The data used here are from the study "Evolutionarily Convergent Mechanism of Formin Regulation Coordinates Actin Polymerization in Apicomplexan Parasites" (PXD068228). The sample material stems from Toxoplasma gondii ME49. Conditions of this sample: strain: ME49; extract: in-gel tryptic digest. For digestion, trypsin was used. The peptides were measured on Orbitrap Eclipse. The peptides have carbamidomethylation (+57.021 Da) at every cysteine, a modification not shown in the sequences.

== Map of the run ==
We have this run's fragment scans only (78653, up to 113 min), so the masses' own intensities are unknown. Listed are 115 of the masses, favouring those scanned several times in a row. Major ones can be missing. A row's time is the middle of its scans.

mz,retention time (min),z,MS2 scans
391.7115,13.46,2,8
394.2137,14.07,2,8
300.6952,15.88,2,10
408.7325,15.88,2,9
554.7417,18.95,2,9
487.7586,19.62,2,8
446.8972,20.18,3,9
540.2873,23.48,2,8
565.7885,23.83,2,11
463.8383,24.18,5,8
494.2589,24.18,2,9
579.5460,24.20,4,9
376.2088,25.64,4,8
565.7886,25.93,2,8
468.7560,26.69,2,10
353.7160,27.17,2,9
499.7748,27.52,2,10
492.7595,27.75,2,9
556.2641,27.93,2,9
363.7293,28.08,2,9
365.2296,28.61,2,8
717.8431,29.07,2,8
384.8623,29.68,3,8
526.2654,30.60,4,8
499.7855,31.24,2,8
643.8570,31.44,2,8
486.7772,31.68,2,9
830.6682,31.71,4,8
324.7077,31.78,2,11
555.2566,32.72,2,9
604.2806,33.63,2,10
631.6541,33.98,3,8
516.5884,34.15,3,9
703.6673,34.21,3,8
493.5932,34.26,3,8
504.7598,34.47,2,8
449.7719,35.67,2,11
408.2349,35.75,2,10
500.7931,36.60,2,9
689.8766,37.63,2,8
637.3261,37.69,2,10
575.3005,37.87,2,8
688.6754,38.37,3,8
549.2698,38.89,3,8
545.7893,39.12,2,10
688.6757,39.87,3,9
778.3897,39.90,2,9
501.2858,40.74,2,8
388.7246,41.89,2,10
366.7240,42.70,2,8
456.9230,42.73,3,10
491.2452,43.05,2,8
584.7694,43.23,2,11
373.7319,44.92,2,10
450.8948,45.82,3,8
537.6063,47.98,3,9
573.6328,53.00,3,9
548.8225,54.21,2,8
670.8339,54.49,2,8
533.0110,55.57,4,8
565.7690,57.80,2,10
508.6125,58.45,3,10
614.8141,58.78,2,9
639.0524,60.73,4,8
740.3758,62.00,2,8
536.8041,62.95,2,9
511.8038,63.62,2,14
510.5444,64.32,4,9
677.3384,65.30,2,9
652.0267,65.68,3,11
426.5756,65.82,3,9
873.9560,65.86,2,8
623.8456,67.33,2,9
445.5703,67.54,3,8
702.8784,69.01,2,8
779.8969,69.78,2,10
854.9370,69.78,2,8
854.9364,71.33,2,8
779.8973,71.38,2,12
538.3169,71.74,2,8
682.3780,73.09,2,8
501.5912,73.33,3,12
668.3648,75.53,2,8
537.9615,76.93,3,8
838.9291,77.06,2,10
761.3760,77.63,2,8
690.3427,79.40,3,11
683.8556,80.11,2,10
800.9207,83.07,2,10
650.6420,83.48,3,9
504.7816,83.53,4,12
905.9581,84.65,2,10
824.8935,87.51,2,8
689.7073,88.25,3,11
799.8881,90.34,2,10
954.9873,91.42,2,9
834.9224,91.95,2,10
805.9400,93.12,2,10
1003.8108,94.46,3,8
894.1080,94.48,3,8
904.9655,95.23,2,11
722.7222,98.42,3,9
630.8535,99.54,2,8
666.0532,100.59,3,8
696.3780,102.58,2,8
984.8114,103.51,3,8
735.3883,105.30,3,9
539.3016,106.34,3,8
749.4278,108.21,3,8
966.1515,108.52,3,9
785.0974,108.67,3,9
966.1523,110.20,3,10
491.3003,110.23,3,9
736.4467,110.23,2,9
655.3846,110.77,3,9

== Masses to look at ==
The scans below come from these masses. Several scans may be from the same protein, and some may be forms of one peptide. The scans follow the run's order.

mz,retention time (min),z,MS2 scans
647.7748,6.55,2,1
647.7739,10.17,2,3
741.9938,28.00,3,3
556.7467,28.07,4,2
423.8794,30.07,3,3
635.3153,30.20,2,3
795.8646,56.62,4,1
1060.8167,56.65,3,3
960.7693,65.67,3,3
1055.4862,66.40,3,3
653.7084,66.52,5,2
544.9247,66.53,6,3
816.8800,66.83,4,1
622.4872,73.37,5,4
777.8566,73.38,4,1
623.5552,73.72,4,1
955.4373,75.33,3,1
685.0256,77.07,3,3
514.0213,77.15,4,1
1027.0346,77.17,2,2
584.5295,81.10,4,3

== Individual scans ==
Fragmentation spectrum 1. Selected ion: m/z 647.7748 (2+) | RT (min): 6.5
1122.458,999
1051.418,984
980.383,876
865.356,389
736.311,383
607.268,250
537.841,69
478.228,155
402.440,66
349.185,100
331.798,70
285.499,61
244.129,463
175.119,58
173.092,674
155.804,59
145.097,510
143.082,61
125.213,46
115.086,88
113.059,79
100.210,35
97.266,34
First choice: TAAADEEEESSR
Match probability: 99%
Could also be: none close
From: Transmembrane protein (TGME49_258870, S8F787)
Peak identities:
int(AA-28) 115.086
int(AA) 143.082
a2 145.097
b2 173.092
y1 175.119
b3 244.129
y3 349.185
y4 478.228
y5 607.268
y6 736.311
y7 865.356
y8 980.383
y9 1051.418
y10 1122.458

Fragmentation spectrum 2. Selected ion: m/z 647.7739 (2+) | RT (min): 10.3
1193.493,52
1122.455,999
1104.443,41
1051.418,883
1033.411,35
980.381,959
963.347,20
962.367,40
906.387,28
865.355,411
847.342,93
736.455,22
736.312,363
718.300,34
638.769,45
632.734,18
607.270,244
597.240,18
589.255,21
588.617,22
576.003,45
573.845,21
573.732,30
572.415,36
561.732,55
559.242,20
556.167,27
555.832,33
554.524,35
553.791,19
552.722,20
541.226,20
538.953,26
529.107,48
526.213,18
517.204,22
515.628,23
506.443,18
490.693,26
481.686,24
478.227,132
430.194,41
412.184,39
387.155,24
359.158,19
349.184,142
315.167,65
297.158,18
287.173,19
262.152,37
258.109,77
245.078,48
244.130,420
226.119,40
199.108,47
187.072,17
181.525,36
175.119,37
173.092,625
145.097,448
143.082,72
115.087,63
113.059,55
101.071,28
Same precursor as scan 1, but 4 min later. The peaks in common include scan 1's y3, y4, y5, y6, y7, y8, y9 and y10.
First choice: TAAADEEEESSR
Match probability: 99%
Could also be: none close
From: Transmembrane protein (TGME49_258870, S8F787)
Peak identities:
int(AA-28) 115.087
int(AA) 143.082
a2 145.097
b2 173.092
y1 175.119
int(AD) 187.072
b3-18 226.119
b3 244.130
int(DE) 245.078
int(AAD) 258.109
y2 262.152
a4 287.173
b4-18 297.158
b4 315.167
y3 349.184
int(AADE) 387.155
b5-18 412.184
b5 430.194
y4 478.227
y8-18^2 481.686
y8^2 490.693
y9-18^2 517.204
y9^2 526.213
b6-18 541.226
y10-18^2 552.722
b6 559.242
y10^2 561.732
y5-18 589.255
y5 607.270
prec-18^2 638.769
y6-18 718.300
y6 736.312
y7-18 847.342
y7 865.355
y8-18 962.367
y8-17 963.347
y8 980.381
y9 1051.418
y10-18 1104.443
y10 1122.455
y11 1193.493

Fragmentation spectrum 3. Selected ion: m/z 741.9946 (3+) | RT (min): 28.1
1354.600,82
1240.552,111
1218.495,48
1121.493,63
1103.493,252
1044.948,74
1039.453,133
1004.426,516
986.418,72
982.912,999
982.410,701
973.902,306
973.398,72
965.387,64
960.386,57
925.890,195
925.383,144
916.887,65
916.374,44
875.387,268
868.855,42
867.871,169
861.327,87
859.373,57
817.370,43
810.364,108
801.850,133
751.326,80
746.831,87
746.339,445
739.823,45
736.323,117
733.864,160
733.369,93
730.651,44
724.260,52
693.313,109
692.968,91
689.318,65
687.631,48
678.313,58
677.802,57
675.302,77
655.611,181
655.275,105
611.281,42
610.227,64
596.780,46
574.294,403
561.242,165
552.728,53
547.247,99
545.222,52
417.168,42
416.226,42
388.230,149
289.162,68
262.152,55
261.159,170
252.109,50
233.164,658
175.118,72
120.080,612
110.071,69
First choice: FLNDDQHNHVEEGDGEVGGR
Match probability: 99%
Could also be: none close
From: Transmembrane protein (TGME49_258870, S8F787)
Peak identities:
imm. H 110.071
imm. F 120.080
y1 175.118
a2 233.164
int(HN) 252.109
b2 261.159
y3 289.162
y4 388.230
b9-17^2 552.728
b9^2 561.242
y6 574.294
y18^3 655.275
y18^3 iso1 655.611
b11^2 675.302
y13^2 677.802
y7 689.318
y19^3 692.968
prec-17^3 736.323
b12^2 739.823
y8 746.339
y15-17^2 801.850
y15^2 810.364
y16-17^2 859.373
y16^2 867.871
y9 875.387
y17-18^2 916.374
y17-17^2 916.887
y17^2 925.383
y17^2 iso1 925.890
y18-18^2 973.398
y18-17^2 973.902
y18^2 982.410
y18^2 iso1 982.912
y10-18 986.418
y10 1004.426
y11 1103.493
y12 1240.552
y13 1354.600

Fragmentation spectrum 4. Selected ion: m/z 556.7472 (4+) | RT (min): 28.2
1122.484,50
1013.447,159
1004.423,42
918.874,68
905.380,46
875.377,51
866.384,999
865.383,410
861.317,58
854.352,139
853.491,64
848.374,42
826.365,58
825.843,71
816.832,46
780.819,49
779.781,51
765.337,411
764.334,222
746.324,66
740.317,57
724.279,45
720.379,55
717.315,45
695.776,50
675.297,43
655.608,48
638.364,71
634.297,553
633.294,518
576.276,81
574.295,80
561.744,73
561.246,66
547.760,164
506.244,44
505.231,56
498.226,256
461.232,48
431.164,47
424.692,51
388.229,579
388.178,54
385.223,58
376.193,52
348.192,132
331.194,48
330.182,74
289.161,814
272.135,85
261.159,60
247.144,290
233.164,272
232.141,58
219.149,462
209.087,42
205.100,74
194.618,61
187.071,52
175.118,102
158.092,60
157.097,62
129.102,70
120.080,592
The same neutral mass as scan 3, in a different charge state and at about the same time. The peaks in common include scan 3's b9^2, b11^2, y1, y3, y4, y6, y9 and y10.
First choice: FLNDDQHNHVEEGDGEVGGR
Match probability: 99%
Could also be: none close
From: Transmembrane protein (TGME49_258870, S8F787)
Peak identities:
imm. F 120.080
y1-17 158.092
y1 175.118
y4^2 194.618
y2 232.141
a2 233.164
b2 261.159
y3-17 272.135
y3 289.161
y4 388.229
b9^2 561.246
b9^2 iso1 561.744
y6 574.295
b11^2 675.297
y14^2 746.324
b14-18^2 816.832
b14^2 825.843
b15^2 854.352
y9 875.377
b16^2 918.874
y10 1004.423
Probably mixed in: VFTMGAENSR, 2+, precursor 556.26. Ions: b2 247.144, b3 348.192, y3 376.193, y5 576.276, y6 633.294, y7 764.334, y8 865.383

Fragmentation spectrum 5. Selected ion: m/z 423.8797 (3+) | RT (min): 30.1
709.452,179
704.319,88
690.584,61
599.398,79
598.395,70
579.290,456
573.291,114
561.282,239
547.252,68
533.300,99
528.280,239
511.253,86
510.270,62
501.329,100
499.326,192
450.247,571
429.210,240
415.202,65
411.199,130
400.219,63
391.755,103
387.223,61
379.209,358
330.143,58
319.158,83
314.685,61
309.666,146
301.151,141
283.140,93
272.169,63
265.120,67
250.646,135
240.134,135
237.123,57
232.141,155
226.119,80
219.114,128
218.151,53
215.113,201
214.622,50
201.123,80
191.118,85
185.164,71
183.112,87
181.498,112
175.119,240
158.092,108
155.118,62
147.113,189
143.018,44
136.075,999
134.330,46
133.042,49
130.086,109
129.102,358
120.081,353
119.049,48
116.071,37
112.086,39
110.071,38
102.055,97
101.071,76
First choice: GDKQVYEAFGR
Match probability: 99%
Could also be: none close
From: Transmembrane protein (TGME49_258870, S8F787)
Peak identities:
imm. Q 101.071
imm. E 102.055
imm. R-17 112.086
imm. F 120.081
imm. Y 136.075
y1-17 158.092
y1 175.119
int(AF-28) 191.118
y2-17 215.113
int(AF) 219.114
y2 232.141
b3-18 283.140
b3 301.151
y3 379.209
b4-18 411.199
b4 429.210
y4 450.247
b5-18 510.270
b5-17 511.253
b5 528.280
y5-18 561.282
y5 579.290

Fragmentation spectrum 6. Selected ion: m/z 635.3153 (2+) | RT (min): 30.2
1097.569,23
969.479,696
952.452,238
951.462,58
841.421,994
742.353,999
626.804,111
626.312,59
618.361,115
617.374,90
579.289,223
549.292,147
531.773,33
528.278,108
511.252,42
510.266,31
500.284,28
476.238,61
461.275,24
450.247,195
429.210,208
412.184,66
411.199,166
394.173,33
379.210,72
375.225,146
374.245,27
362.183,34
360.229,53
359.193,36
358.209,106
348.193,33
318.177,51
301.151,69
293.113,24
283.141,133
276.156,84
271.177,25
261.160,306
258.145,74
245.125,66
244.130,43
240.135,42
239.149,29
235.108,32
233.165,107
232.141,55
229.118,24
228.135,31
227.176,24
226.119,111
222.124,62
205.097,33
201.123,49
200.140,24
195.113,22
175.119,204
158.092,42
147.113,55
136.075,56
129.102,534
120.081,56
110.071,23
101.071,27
Same neutral mass as scan 5, in a different charge state and at about the same time. Recurring here: that scan's b3, b4, b5, y1, y2, y3, y4 and y5.
First choice: GDKQVYEAFGR
Match probability: 99%
Could also be: none close
From: Transmembrane protein (TGME49_258870, S8F787)
Peak identities:
imm. Q 101.071
imm. F 120.081
imm. Y 136.075
y1-17 158.092
y1 175.119
int(QV-28) 200.140
int(FG) 205.097
int(QV) 228.135
y2 232.141
int(DK) 244.130
b3-18 283.141
int(YE) 293.113
b3 301.151
y3-17 362.183
y3 379.210
b4-18 411.199
b4-17 412.184
b4 429.210
y4 450.247
y8-18^2 476.238
a5 500.284
b5-18 510.266
b5-17 511.252
b5 528.278
y9^2 549.292
y5 579.289
prec-18^2 626.312
prec-17^2 626.804
y6 742.353
y7 841.421
y8-18 951.462
y8-17 952.452
y8 969.479
y9 1097.569

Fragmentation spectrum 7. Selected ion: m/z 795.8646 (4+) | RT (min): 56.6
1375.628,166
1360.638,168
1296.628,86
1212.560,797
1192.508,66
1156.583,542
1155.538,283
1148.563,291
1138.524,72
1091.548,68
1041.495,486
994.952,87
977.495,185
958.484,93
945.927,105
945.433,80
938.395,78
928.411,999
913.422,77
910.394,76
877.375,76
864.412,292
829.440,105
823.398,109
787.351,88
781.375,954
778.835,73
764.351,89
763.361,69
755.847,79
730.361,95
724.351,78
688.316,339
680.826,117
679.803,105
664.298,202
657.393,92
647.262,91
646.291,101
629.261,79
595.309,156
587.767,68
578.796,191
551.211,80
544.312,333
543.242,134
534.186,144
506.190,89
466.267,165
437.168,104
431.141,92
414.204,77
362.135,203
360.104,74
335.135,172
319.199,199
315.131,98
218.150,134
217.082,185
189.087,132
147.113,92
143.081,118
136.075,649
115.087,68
First choice: AAGDVDTSTTTTAVDEDAVGM(ox)PTEGDIPKGDK
Match probability: 90%
Could also be: none close
From: Transmembrane protein (TGME49_258870, S8F787)
Peak identities:
a2 115.087
b2 143.081
y1 147.113
b4 315.131
int(DED) 360.104
b5 414.204
int(DEDA) 431.141
y5 544.312
y11^2 578.796
y6 657.393
y13^2 680.826
y14^2 730.361
y16^2 823.398
y8 829.440
y18-64^2 913.422
y18^2 945.433
y18^2 iso1 945.927
y9 958.484
y19^2 994.952
y11 1156.583
y13 1360.638
y27-17^2 1375.628
Probably mixed in: DTYGNLM(ox)GEEFTAK, 2+, precursor 796.35. Ions: b2 217.082, y2 218.150, y3 319.199, b4 437.168, y4 466.267, b5 551.211, y5 595.309, b6 664.298, y6 724.351, y7 781.375, y8 928.411, y9 1041.495, y10 1155.538, y11 1212.560

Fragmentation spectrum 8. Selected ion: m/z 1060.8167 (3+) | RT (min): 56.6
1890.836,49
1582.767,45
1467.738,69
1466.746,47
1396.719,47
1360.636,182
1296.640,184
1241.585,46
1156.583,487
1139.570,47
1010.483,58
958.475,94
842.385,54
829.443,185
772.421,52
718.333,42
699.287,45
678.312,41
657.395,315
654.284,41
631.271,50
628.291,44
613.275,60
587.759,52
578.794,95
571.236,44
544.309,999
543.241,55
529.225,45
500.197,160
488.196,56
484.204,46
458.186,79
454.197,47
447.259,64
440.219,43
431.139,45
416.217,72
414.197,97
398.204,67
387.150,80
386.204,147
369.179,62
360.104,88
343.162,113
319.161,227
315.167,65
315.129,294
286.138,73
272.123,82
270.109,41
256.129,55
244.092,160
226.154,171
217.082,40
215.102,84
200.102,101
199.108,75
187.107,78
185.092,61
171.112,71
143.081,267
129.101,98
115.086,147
The same neutral mass as scan 7, at another charge and at about the same time. Shared peaks include scan 7's b5, y5, y6, y8, y9, y11, y11^2 and y13.
First choice: AAGDVDTSTTTTAVDEDAVGM(ox)PTEGDIPKGDK
Match probability: 90%
Could also be: none close
From: Transmembrane protein (TGME49_258870, S8F787)
Peak identities:
a2 115.086
y1-18 129.101
b2 143.081
int(AV) 171.112
int(DV-28) 187.107
int(PT) 199.108
b3 200.102
int(DV) 215.102
int(DT) 217.082
int(PK) 226.154
int(AGD) 244.092
int(GDV) 272.123
int(AVD) 286.138
b4 315.129
y3 319.161
int(AGDV) 343.162
int(DED) 360.104
a5 386.204
int(GDVD) 387.150
int(PKGD) 398.204
b5 414.197
int(DEDA) 431.139
y4 447.259
int(PTEGD) 500.197
b6 529.225
y5 544.309
y11^2 578.794
y6 657.395
b8-18 699.287
y7 772.421
y8 829.443
y9 958.475
y11-17 1139.570
y11 1156.583
y13-64 1296.640
y13 1360.636
y15-64 1466.746
y15-64 iso1 1467.738

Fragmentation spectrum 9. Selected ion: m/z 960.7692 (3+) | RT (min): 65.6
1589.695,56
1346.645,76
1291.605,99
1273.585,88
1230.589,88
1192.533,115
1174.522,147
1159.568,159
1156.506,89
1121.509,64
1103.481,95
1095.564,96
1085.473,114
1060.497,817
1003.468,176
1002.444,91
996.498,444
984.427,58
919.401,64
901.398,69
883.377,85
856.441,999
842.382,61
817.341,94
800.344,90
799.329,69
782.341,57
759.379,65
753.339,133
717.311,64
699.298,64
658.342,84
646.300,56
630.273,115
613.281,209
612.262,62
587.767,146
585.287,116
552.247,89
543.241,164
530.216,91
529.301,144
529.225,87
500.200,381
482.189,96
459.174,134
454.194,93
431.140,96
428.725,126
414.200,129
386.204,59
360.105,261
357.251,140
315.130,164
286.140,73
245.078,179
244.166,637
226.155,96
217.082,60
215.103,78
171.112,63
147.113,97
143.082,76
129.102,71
Against scan 8, this peptide measures about 300.14 Da lighter. The peaks in common include that scan's b2, b4, b5 and b6. Shifted by that mass: scan 8's y4 to 147.113 (y1 here), y5 to 244.166 (y2 here), y6 to 357.251 (y3 here), y8 to 529.301 (y5 here), y9 to 658.342 (y6 here).
First choice: AAGDVDTSTTTTAVDEDAVGM(ox)PTEGDIPK
Match probability: 99%
Could also be: none close
From: Transmembrane protein (TGME49_258870, S8F787)
Peak identities:
y1-18 129.102
b2 143.082
y1 147.113
int(AV) 171.112
int(DV) 215.103
int(DT) 217.082
y2-18 226.155
y2 244.166
int(DE) 245.078
int(AVD) 286.140
b4 315.130
y3 357.251
int(DED) 360.105
a5 386.204
b5 414.200
y8^2 428.725
int(DEDA) 431.140
int(VDED) 459.174
int(PTEGD) 500.200
b6 529.225
y5 529.301
b7-18 612.262
int(PTEGDI) 613.281
b7 630.273
y6 658.342
b8-18 699.298
b8 717.311
b9-18 800.344
y8 856.441
b10-18 901.398
b10 919.401
y10-64 996.498
b11-18 1002.444
y9 1003.468
y10 1060.497
y11-64 1095.564
b12-18 1103.481
y11 1159.568
b13-18 1174.522
b13 1192.533
b14-18 1273.585
b14 1291.605
y15 1589.695

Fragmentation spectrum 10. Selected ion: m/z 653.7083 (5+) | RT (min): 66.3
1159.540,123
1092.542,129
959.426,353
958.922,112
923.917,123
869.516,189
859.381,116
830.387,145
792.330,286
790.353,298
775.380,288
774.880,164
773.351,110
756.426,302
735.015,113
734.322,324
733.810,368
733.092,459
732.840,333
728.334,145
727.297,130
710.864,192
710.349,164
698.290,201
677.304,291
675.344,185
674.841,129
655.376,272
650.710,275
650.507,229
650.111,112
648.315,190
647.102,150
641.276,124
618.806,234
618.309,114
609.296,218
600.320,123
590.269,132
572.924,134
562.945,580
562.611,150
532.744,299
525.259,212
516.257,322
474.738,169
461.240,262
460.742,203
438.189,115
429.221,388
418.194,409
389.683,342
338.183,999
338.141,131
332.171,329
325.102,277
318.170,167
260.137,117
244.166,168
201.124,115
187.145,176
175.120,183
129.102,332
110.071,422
First choice: RGNTPHDGITWIAEHLADTDSGKDSHDYR
Match probability: 99%
Could also be: none close
From: Transmembrane protein (TGME49_258870, S8F787)
Peak identities:
imm. H 110.071
y1 175.120
b6^2 332.171
y2 338.183
b7^2 389.683
b8^2 418.194
b4 429.221
b9^2 474.738
b10-18^2 516.257
b10^2 525.259
y9^2 532.744
b15^3 562.611
y15^3 572.924
y4 590.269
b11-18^2 609.296
b11^2 618.309
prec-18^5 650.111
b12^2 674.841
b12^2 iso1 675.344
y5 677.304
y12^2 698.290
y13^2 733.810
b14^2 774.880
b14^2 iso1 775.380
y14^2 790.353
y6 792.330
y17^2 958.922
y8-18 959.426

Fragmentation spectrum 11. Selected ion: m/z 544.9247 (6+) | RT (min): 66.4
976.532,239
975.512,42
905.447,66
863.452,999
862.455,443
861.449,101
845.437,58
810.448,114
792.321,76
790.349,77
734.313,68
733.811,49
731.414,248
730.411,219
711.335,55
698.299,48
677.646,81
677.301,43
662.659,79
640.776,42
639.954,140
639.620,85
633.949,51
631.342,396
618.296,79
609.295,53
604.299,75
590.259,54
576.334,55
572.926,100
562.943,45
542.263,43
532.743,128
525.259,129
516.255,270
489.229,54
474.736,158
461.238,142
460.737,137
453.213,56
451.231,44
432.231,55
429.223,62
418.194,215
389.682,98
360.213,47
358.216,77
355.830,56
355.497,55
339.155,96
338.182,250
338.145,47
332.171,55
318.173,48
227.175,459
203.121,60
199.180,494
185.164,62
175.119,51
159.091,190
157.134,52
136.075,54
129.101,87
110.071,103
Same neutral mass as scan 10, in a different charge state and at about the same time. Recurring here: scan 10's y4, y5, y6, y9^2, y12^2, y13^2, y14^2 and y15^3.
First choice: RGNTPHDGITWIAEHLADTDSGKDSHDYR
Match probability: 99%
Could also be: none close
From: Transmembrane protein (TGME49_258870, S8F787)
Peak identities:
imm. H 110.071
imm. Y 136.075
imm. W 159.091
y1 175.119
b6^2 332.171
int(AEH) 338.145
y2 338.182
y5^2 339.155
y9^3 355.497
y9^3 iso1 355.830
b7^2 389.682
b8^2 418.194
b4 429.223
int(IAEH) 451.231
y3 453.213
b9^2 474.736
y8^2 489.229
b10-18^2 516.255
b10^2 525.259
y9^2 532.743
y15^3 572.926
y4 590.259
b11-18^2 609.295
b11^2 618.296
y17^3 639.620
y17^3 iso1 639.954
y11^2 640.776
y5 677.301
y12^2 698.299
y13^2 733.811
y13^2 iso1 734.313
y14^2 790.349
y6 792.321

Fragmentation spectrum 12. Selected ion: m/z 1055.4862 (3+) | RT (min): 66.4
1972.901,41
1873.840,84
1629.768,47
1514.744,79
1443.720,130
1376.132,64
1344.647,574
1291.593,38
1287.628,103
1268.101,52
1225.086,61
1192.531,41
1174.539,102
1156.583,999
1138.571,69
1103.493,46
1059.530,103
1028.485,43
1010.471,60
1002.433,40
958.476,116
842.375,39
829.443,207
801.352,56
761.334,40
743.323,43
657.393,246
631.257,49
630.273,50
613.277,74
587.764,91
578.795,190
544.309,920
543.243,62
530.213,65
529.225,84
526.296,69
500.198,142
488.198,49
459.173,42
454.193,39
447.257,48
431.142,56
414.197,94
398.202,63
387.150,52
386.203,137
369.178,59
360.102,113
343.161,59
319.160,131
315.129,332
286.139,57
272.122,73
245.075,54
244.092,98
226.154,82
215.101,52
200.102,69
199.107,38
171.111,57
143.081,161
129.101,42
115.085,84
Compared with scan 8, this peptide measures about 15.99 Da lighter. The peaks in common include scan 8's y3, y4, y5, y6, y8, y9, y11 and y11^2. Shifted by that mass: scan 8's y13 to 1344.647.
First choice: AAGDVDTSTTTTAVDEDAVGMPTEGDIPKGDK
Match probability: 99%
Could also be: none close
From: Transmembrane protein (TGME49_258870, S8F787)
Peak identities:
a2 115.085
y1-18 129.101
b2 143.081
int(AV) 171.111
int(PT) 199.107
b3 200.102
int(DV) 215.101
int(PK) 226.154
int(AGD) 244.092
int(DE) 245.075
int(GDV) 272.122
int(AVD) 286.139
b4 315.129
y3 319.160
int(AGDV) 343.161
int(DED) 360.102
a5 386.203
int(GDVD) 387.150
int(PKGD) 398.202
b5 414.197
int(DEDA) 431.142
y4 447.257
int(VDED) 459.173
int(PTEGD) 500.198
y5-18 526.296
b6 529.225
y5 544.309
y11^2 578.795
b7 630.273
y6 657.393
y8 829.443
y9 958.476
b11-18 1002.433
y10 1059.530
b12-18 1103.493
y11-18 1138.571
y11 1156.583
b13-18 1174.539
b13 1192.531
y25^2 1268.101
y12 1287.628
b14 1291.593
y13 1344.647
y27^2 1376.132
y14 1443.720
y15 1514.744
y16 1629.768
y18 1873.840
y19 1972.901

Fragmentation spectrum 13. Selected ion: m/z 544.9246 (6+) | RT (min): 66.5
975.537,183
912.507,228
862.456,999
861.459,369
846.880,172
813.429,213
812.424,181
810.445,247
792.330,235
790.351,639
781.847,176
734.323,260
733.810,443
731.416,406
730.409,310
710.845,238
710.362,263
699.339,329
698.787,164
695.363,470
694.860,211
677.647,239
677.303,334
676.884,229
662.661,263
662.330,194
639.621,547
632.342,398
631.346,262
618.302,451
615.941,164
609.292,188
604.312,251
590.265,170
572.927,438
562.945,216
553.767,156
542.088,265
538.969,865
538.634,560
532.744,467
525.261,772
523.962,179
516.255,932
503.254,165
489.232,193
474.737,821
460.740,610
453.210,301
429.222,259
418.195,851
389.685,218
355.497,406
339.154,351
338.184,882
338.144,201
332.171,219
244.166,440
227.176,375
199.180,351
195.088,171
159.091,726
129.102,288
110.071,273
Same precursor as scan 11 and at about the same time. Recurring here: scan 11's y6, y8^2, y9^2, y9^3, y13^2, y14^2, y15^3 and y17^3.
First choice: RGNTPHDGITWIAEHLADTDSGKDSHDYR
Match probability: 99%
Could also be: none close
From: Transmembrane protein (TGME49_258870, S8F787)
Peak identities:
imm. H 110.071
imm. W 159.091
b6^2 332.171
y2 338.184
y5^2 339.154
y9^3 355.497
b7^2 389.685
b8^2 418.195
b4 429.222
y3 453.210
b9^2 474.737
y8^2 489.232
b10-18^2 516.255
b10^2 525.261
y9^2 532.744
prec-17^6 542.088
y15^3 572.927
y4 590.265
b11-18^2 609.292
y16^3 615.941
b11^2 618.302
y17^3 639.621
b18^3 662.330
b18^3 iso1 662.661
y5 677.303
b13^2 710.362
y13^2 733.810
y14-17^2 781.847
y14^2 790.351
y6 792.330

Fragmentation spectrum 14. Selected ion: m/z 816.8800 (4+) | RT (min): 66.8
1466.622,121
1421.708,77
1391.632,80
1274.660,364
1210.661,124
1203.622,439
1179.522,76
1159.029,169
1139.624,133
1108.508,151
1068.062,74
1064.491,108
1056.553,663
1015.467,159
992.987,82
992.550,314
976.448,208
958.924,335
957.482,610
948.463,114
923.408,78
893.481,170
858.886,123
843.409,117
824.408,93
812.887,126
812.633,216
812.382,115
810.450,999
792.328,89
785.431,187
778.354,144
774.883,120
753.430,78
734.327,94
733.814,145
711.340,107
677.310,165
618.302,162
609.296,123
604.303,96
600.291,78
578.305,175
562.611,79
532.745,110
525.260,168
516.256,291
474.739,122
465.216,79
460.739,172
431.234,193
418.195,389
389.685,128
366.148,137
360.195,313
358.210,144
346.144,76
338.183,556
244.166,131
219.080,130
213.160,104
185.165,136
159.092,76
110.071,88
The same neutral mass as scan 13, in a different charge state and at about the same time. Recurring here: scan 13's b9^2, b10^2, b11^2, y2, y5, y6, y9^2 and y13^2.
First choice: RGNTPHDGITWIAEHLADTDSGKDSHDYR
Match probability: 99%
Could also be: none close
From: Transmembrane protein (TGME49_258870, S8F787)
Peak identities:
imm. H 110.071
imm. W 159.092
y2 338.183
b7^2 389.685
b8^2 418.195
b9^2 474.739
b10-18^2 516.256
b10^2 525.260
y9^2 532.745
b15^3 562.611
b11-18^2 609.296
b11^2 618.302
y5 677.310
y13^2 733.814
b14^2 774.883
b7 778.354
y6 792.328
prec-18^4 812.382
prec-17^4 812.633
prec-17^4 iso1 812.887
b15^2 843.409
y15^2 858.886
y16^2 923.408
b9 948.463
y17^2 958.924
b27^3 976.448
b18^2 992.987
y18^2 1015.467
y9 1064.491
y19^2 1108.508
y20^2 1159.029
y13 1466.622
Probably mixed in: LVM(ox)AFVM(ox)PNLQNPK, 2+, precursor 817.43. Ions: b2 213.160, y2 244.166, y3 358.210, b3 360.195, b4 431.234, b5 578.305, y7 810.450, b7 824.408, y8 957.482, y9 1056.553, y10 1203.622, y11 1274.660

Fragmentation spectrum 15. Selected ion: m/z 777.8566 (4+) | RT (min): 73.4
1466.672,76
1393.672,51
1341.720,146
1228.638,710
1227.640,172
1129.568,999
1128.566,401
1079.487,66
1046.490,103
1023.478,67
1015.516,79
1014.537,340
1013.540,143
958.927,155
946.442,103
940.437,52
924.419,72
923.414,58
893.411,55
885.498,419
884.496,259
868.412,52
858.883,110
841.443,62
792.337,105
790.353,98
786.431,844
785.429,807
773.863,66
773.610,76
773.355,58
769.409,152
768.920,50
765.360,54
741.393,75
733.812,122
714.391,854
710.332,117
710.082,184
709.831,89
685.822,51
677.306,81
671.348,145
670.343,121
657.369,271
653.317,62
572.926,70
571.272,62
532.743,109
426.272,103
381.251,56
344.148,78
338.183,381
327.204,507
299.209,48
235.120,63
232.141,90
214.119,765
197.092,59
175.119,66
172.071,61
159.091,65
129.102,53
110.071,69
Relative to scan 14, this peptide measures about 156.09 Da lighter. Shared peaks include that scan's y2, y5, y6, y9^2, y13^2, y15^2, y16^2 and y17^2. Shifted by that mass, divided by the ion's charge: scan 14's b15^2 to 765.360 (b14^2 here), b27^3 to 924.419 (b26^3 here).
First choice: GNTPHDGITWIAEHLADTDSGKDSHDYR
Match probability: 90%
Could also be: none close
From: Transmembrane protein (TGME49_258870, S8F787)
Peak identities:
imm. H 110.071
imm. W 159.091
b2 172.071
y1 175.119
y2 338.183
y9^2 532.743
y15^3 572.926
y5 677.306
y25^4 709.831
y25^4 iso1 710.082
y25^4 iso2 710.332
y13^2 733.812
b14^2 765.360
prec-18^4 773.355
prec-17^4 773.610
prec-17^4 iso1 773.863
y14^2 790.353
y6 792.337
y15^2 858.883
b9 893.411
y16^2 923.414
b26^3 924.419
y17^2 958.927
b10 1079.487
Probably mixed in: VNIVDEVAGPTNLGR, 2+, precursor 777.42. Ions: b2 214.119, y2 232.141, b3 327.204, b4 426.272, y6 657.369, b6 670.343, y7 714.391, b7 769.409, y8 785.429, y9 884.496, y10 1013.540, y11 1128.566, y12 1227.640

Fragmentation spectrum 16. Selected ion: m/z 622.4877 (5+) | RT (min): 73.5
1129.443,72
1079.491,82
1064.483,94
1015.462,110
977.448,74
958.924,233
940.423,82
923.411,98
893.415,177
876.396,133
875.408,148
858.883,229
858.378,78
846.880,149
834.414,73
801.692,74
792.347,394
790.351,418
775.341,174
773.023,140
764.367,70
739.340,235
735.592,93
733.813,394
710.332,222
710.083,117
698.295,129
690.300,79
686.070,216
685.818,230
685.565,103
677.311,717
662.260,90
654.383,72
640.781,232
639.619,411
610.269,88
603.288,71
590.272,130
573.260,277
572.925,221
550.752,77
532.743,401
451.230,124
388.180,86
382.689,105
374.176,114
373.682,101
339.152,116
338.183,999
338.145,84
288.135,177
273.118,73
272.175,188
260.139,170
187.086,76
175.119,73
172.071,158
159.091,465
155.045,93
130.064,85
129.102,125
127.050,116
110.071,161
Same neutral mass as scan 15, in a different charge state and at about the same time. Recurring here: that scan's y5, y9^2, y13^2, y14^2, y15^2, y15^3, y16^2 and y17^2.
First choice: GNTPHDGITWIAEHLADTDSGKDSHDYR
Match probability: 99%
Could also be: none close
From: Transmembrane protein (TGME49_258870, S8F787)
Peak identities:
imm. H 110.071
b2-17 155.045
imm. W 159.091
b2 172.071
y1 175.119
int(TW-28) 260.139
b3 273.118
int(TW) 288.135
int(AEH) 338.145
y2 338.183
y5^2 339.152
int(IAEH) 451.230
y9^2 532.743
y15^3 572.925
y15^3 iso1 573.260
y4 590.272
y17^3 639.619
y11^2 640.781
b7-17 662.260
y5 677.311
y12^2 698.295
y13^2 733.813
y19^3 739.340
b8-17 775.341
y14^2 790.351
y15^2 858.883
b9-18 875.408
b9-17 876.396
b9 893.415
y16^2 923.411
y17^2 958.924
y8 977.448
y18^2 1015.462
y9 1064.483
b10 1079.491

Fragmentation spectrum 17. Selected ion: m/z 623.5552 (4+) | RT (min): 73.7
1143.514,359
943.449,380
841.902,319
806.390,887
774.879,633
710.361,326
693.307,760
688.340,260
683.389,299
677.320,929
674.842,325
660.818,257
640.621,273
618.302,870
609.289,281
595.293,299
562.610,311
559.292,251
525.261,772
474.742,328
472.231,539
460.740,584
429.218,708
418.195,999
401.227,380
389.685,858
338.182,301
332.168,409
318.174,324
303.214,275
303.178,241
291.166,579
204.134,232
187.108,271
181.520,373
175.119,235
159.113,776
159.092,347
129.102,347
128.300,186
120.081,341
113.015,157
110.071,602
Against scan 14, this peptide measures about 773.30 Da lighter. The peaks in common include scan 14's b7^2, b8^2, b9^2, b10^2, b11^2, b14^2 and b15^3. Shifted by that mass, divided by the ion's charge: that scan's y13 to 693.307 (y7 here), y15^2 to 472.231 (y9^2 here).
First choice: RGNTPHDGITWIAEHLADTDSGK
Match probability: 99%
Could also be: none close
From: Transmembrane protein (TGME49_258870, S8F787)
Peak identities:
imm. H 110.071
y1-18 129.102
imm. W 159.092
y2-17 187.108
y2 204.134
y3 291.166
b6^2 332.168
b7^2 389.685
a4 401.227
b8^2 418.195
b4 429.218
y9^2 472.231
b9^2 474.742
b10^2 525.261
b15^3 562.610
b11-18^2 609.289
b11^2 618.302
b12^2 674.842
y19^3 688.340
y7 693.307
b13^2 710.361
b14^2 774.879
y8 806.390
y9 943.449
y11 1143.514

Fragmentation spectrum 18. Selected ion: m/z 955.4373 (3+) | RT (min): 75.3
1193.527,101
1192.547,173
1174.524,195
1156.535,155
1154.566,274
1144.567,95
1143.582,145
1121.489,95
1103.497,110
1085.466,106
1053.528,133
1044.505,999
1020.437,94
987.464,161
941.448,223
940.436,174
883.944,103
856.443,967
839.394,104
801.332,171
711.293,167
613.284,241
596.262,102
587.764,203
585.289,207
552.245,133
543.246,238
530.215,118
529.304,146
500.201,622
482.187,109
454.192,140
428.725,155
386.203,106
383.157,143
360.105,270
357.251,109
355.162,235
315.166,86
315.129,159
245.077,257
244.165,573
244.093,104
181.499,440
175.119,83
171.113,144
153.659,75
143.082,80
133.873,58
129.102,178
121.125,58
Against scan 9, this peptide measures about 16.00 Da lighter. Shared peaks include scan 9's b2, b4, b13, y2, y3, y5, y8 and y8^2. Shifted by that mass: scan 9's y9 to 987.464, y10 to 1044.505, y11 to 1143.582.
First choice: AAGDVDTSTTTTAVDEDAVGMPTEGDIPK
Match probability: 90%
Could also be: none close
From: Transmembrane protein (TGME49_258870, S8F787)
Peak identities:
y1-18 129.102
b2 143.082
int(AV) 171.113
int(AGD) 244.093
y2 244.165
int(DE) 245.077
b4 315.129
y3 357.251
int(DED) 360.105
y8^2 428.725
int(PTEGD) 500.201
y5 529.304
int(PTEGDI) 613.284
y8 856.443
y9 987.464
b11 1020.437
y10 1044.505
b12-18 1103.497
b12 1121.489
y11 1143.582
b13-18 1174.524
b13 1192.547

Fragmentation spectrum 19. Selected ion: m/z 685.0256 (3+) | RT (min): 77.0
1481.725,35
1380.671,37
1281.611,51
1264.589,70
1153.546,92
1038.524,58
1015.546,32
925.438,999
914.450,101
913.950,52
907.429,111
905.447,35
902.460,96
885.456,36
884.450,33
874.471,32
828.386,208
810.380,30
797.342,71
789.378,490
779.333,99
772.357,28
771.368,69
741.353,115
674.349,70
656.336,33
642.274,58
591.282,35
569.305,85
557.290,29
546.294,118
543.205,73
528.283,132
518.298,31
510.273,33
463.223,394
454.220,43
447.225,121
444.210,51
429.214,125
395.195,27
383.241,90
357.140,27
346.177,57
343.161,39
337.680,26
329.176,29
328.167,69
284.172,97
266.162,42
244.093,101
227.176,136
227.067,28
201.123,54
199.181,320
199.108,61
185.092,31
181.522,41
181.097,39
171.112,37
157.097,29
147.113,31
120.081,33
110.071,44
First choice: ILPTFTVQDIPSGDADVHK
Match probability: 99%
Could also be: none close
From: Transmembrane protein (TGME49_258870, S8F787)
Peak identities:
imm. H 110.071
imm. F 120.081
y1 147.113
int(PS-28) 157.097
int(PT-28) 171.112
int(PT-18) 181.097
int(PS) 185.092
int(PT) 199.108
a2 199.181
int(TV) 201.123
b2 227.176
int(QD) 244.093
y2-18 266.162
y2 284.172
int(PTF-18) 328.167
int(VQD) 343.161
int(PTF) 346.177
int(PSGD) 357.140
y3 383.241
int(TVQD) 444.210
int(PTFT) 447.225
y9-18^2 454.220
y9^2 463.223
int(PSGDAD) 543.205
int(PTFTV) 546.294
y5 569.305
int(PTFTVQ) 674.349
y7 741.353
y8-18 810.380
y8 828.386
y9-18 907.429
y17^2 913.950
y17^2 iso1 914.450
y9 925.438
b9 1015.546
y10 1038.524
y11 1153.546
y12-17 1264.589
y12 1281.611
y13 1380.671
y14 1481.725

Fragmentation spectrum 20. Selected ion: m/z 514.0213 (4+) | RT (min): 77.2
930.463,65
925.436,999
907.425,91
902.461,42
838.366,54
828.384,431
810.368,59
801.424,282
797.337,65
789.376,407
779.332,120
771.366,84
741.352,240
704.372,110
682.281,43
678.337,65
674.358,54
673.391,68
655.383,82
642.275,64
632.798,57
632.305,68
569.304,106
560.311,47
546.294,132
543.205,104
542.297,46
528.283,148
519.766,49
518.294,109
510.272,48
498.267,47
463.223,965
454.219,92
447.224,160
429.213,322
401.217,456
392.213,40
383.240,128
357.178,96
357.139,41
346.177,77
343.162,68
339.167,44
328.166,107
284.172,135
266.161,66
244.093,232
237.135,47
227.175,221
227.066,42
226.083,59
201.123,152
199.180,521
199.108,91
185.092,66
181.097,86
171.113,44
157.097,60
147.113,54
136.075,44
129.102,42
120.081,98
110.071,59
The same neutral mass as scan 19, in a different charge state and at about the same time. Shared peaks include scan 19's y1, y2, y3, y5, y7, y8, y9 and y9^2.
First choice: ILPTFTVQDIPSGDADVHK
Match probability: 99%
Could also be: none close
From: Transmembrane protein (TGME49_258870, S8F787)
Peak identities:
imm. H 110.071
imm. F 120.081
y1-18 129.102
y1 147.113
int(PS-28) 157.097
int(PT-28) 171.113
int(PT-18) 181.097
int(PS) 185.092
int(PT) 199.108
a2 199.180
int(TV) 201.123
b2 227.175
int(VH) 237.135
int(QD) 244.093
y2-18 266.161
y2 284.172
int(PTF-18) 328.166
int(VQD) 343.162
int(PTF) 346.177
int(PSGD) 357.139
int(QDI) 357.178
y3 383.240
int(PTFT) 447.224
y9-18^2 454.219
y9^2 463.223
y4 498.267
y10^2 519.766
int(PSGDAD) 543.205
int(PTFTV) 546.294
y5 569.304
y12-18^2 632.305
y12-17^2 632.798
b6-18 655.383
b6 673.391
y7 741.352
y8-18 810.368
y8 828.384
y9-18 907.425
y9 925.436

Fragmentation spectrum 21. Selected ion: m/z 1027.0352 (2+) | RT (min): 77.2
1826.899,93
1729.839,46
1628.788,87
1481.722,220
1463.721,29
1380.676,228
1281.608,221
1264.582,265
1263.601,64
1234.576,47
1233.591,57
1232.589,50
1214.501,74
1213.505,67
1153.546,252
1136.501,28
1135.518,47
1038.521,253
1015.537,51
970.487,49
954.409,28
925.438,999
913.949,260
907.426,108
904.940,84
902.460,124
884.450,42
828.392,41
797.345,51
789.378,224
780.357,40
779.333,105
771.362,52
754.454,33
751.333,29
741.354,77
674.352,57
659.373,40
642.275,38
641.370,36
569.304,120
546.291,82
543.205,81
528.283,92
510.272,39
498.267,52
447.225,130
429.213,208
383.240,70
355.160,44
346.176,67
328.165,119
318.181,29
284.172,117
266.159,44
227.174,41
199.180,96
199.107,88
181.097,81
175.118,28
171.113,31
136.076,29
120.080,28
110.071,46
The same neutral mass as scan 20, at another charge and at about the same time. The peaks in common include that scan's b2, y2, y3, y4, y5, y7, y8 and y9.
First choice: ILPTFTVQDIPSGDADVHK
Match probability: 99%
Could also be: none close
From: Transmembrane protein (TGME49_258870, S8F787)
Peak identities:
imm. H 110.071
imm. F 120.080
int(PT-28) 171.113
int(PT-18) 181.097
int(PT) 199.107
a2 199.180
b2 227.174
y2-18 266.159
y2 284.172
int(PTF-18) 328.165
int(PTF) 346.176
y3 383.240
int(PTFT) 447.225
y4 498.267
int(PSGDAD) 543.205
int(PTFTV) 546.291
y5 569.304
int(PTFTVQ) 674.352
y7 741.354
b7-18 754.454
y8 828.392
y17-18^2 904.940
y9-18 907.426
y17^2 913.949
y9 925.438
y18^2 970.487
b9 1015.537
y10 1038.521
y11 1153.546
y12-18 1263.601
y12-17 1264.582
y12 1281.608
y13 1380.676
y14-18 1463.721
y14 1481.722
y15 1628.788
y16 1729.839
y17 1826.899

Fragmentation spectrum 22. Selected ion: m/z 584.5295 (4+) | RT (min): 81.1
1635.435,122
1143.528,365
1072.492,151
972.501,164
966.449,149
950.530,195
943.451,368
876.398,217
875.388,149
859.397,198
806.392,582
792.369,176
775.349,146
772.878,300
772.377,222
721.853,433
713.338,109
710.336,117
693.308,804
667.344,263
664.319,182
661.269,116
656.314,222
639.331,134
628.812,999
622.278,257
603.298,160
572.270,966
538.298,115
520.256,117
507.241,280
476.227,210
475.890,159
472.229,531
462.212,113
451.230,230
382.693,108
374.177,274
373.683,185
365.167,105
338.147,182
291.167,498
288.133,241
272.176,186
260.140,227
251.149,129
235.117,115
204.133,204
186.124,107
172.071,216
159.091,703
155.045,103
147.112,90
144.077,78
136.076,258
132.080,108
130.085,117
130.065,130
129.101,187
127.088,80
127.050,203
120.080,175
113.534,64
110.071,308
Relative to scan 17, the neutral mass is about 156.10 Da lighter. The peaks in common include scan 17's y2, y3, y7, y8, y9, y9^2 and y11.
First choice: GNTPHDGITWIAEHLADTDSGK
Match probability: 99%
Could also be: none close
From: Transmembrane protein (TGME49_258870, S8F787)
Peak identities:
imm. H 110.071
y1-18 129.101
y1-17 130.085
a2 144.077
y1 147.112
b2-17 155.045
imm. W 159.091
b2 172.071
y2-18 186.124
y2 204.133
int(HL) 251.149
int(TW-28) 260.140
int(TW) 288.133
y3 291.167
y7-18^2 338.147
int(IAEH) 451.230
y9^2 472.229
y5 507.241
int(PHDGI) 520.256
y11^2 572.270
y6 622.278
y12^2 628.812
b7-18 661.269
y7 693.308
y13-17^2 713.338
y13^2 721.853
y14^2 772.377
y14^2 iso1 772.878
b8-17 775.349
b8 792.369
y8 806.392
b9-17 876.398
y9 943.451
y10 1072.492
y11 1143.528

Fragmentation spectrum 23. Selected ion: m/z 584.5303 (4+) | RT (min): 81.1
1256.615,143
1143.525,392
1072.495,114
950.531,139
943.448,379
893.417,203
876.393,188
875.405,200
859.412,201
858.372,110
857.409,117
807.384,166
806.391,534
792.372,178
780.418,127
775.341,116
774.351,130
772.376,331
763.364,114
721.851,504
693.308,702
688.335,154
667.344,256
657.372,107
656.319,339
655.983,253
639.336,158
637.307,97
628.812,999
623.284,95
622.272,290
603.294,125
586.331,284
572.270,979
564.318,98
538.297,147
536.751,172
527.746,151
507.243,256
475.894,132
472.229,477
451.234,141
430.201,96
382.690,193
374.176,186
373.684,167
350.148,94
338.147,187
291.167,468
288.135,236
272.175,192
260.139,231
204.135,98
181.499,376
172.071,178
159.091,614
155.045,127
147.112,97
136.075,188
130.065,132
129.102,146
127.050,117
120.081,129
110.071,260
The same precursor as scan 22 and at about the same time. Shared peaks include scan 22's y9, y9^2, y10, y11, y11^2, y12^2, y13^2 and y14^2.
First choice: GNTPHDGITWIAEHLADTDSGK
Match probability: 99%
Could also be: none close
From: Transmembrane protein (TGME49_258870, S8F787)
Peak identities:
imm. H 110.071
y1-18 129.102
y1 147.112
b2-17 155.045
imm. W 159.091
b2 172.071
y2 204.135
int(TW-28) 260.139
int(TW) 288.135
y3 291.167
int(AEH) 338.147
int(PHD) 350.148
int(IAEH) 451.234
y9^2 472.229
y5 507.243
y10-18^2 527.746
y10^2 536.751
y11^2 572.270
y6 622.272
y12^2 628.812
y18^3 655.983
y18^3 iso1 656.319
y19^3 688.335
y7 693.308
y13^2 721.851
y14-18^2 763.364
y14^2 772.376
b8-18 774.351
b8-17 775.341
b8 792.372
y8 806.391
b9-18 875.405
b9-17 876.393
b9 893.417
y9 943.448
y10 1072.495
y11 1143.525
y12 1256.615

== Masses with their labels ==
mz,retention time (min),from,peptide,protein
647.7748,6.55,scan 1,TAAADEEEESSR,Transmembrane protein (S8F787)
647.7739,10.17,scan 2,TAAADEEEESSR,Transmembrane protein (S8F787)
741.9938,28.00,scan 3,FLNDDQHNHVEEGDGEVGGR,Transmembrane protein (S8F787)
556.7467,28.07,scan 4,FLNDDQHNHVEEGDGEVGGR,Transmembrane protein (S8F787)
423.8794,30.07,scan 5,GDKQVYEAFGR,Transmembrane protein (S8F787)
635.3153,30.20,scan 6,GDKQVYEAFGR,Transmembrane protein (S8F787)
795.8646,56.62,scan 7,AAGDVDTSTTTTAVDEDAVGM(ox)PTEGDIPKGDK,Transmembrane protein (S8F787)
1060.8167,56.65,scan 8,AAGDVDTSTTTTAVDEDAVGM(ox)PTEGDIPKGDK,Transmembrane protein (S8F787)
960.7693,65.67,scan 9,AAGDVDTSTTTTAVDEDAVGM(ox)PTEGDIPK,Transmembrane protein (S8F787)
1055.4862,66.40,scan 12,AAGDVDTSTTTTAVDEDAVGMPTEGDIPKGDK,Transmembrane protein (S8F787)
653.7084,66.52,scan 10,RGNTPHDGITWIAEHLADTDSGKDSHDYR,Transmembrane protein (S8F787)
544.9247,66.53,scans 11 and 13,RGNTPHDGITWIAEHLADTDSGKDSHDYR,Transmembrane protein (S8F787)
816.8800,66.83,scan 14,RGNTPHDGITWIAEHLADTDSGKDSHDYR,Transmembrane protein (S8F787)
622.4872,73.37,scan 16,GNTPHDGITWIAEHLADTDSGKDSHDYR,Transmembrane protein (S8F787)
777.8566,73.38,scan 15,GNTPHDGITWIAEHLADTDSGKDSHDYR,Transmembrane protein (S8F787)
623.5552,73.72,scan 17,RGNTPHDGITWIAEHLADTDSGK,Transmembrane protein (S8F787)
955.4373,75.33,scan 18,AAGDVDTSTTTTAVDEDAVGMPTEGDIPK,Transmembrane protein (S8F787)
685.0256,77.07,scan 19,ILPTFTVQDIPSGDADVHK,Transmembrane protein (S8F787)
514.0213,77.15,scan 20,ILPTFTVQDIPSGDADVHK,Transmembrane protein (S8F787)
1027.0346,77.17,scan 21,ILPTFTVQDIPSGDADVHK,Transmembrane protein (S8F787)
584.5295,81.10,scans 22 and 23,GNTPHDGITWIAEHLADTDSGK,Transmembrane protein (S8F787)

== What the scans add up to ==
- Scans 1, 2, 3, 4, 5, 6, 7, 8, 9, 10, 11, 12, 13, 14, 15, 16, 17, 18, 19, 20, 21, 22 and 23: 10 peptides of Transmembrane protein (TGME49_258870, S8F787). These scans cover residues 197-316 of its 916 residues.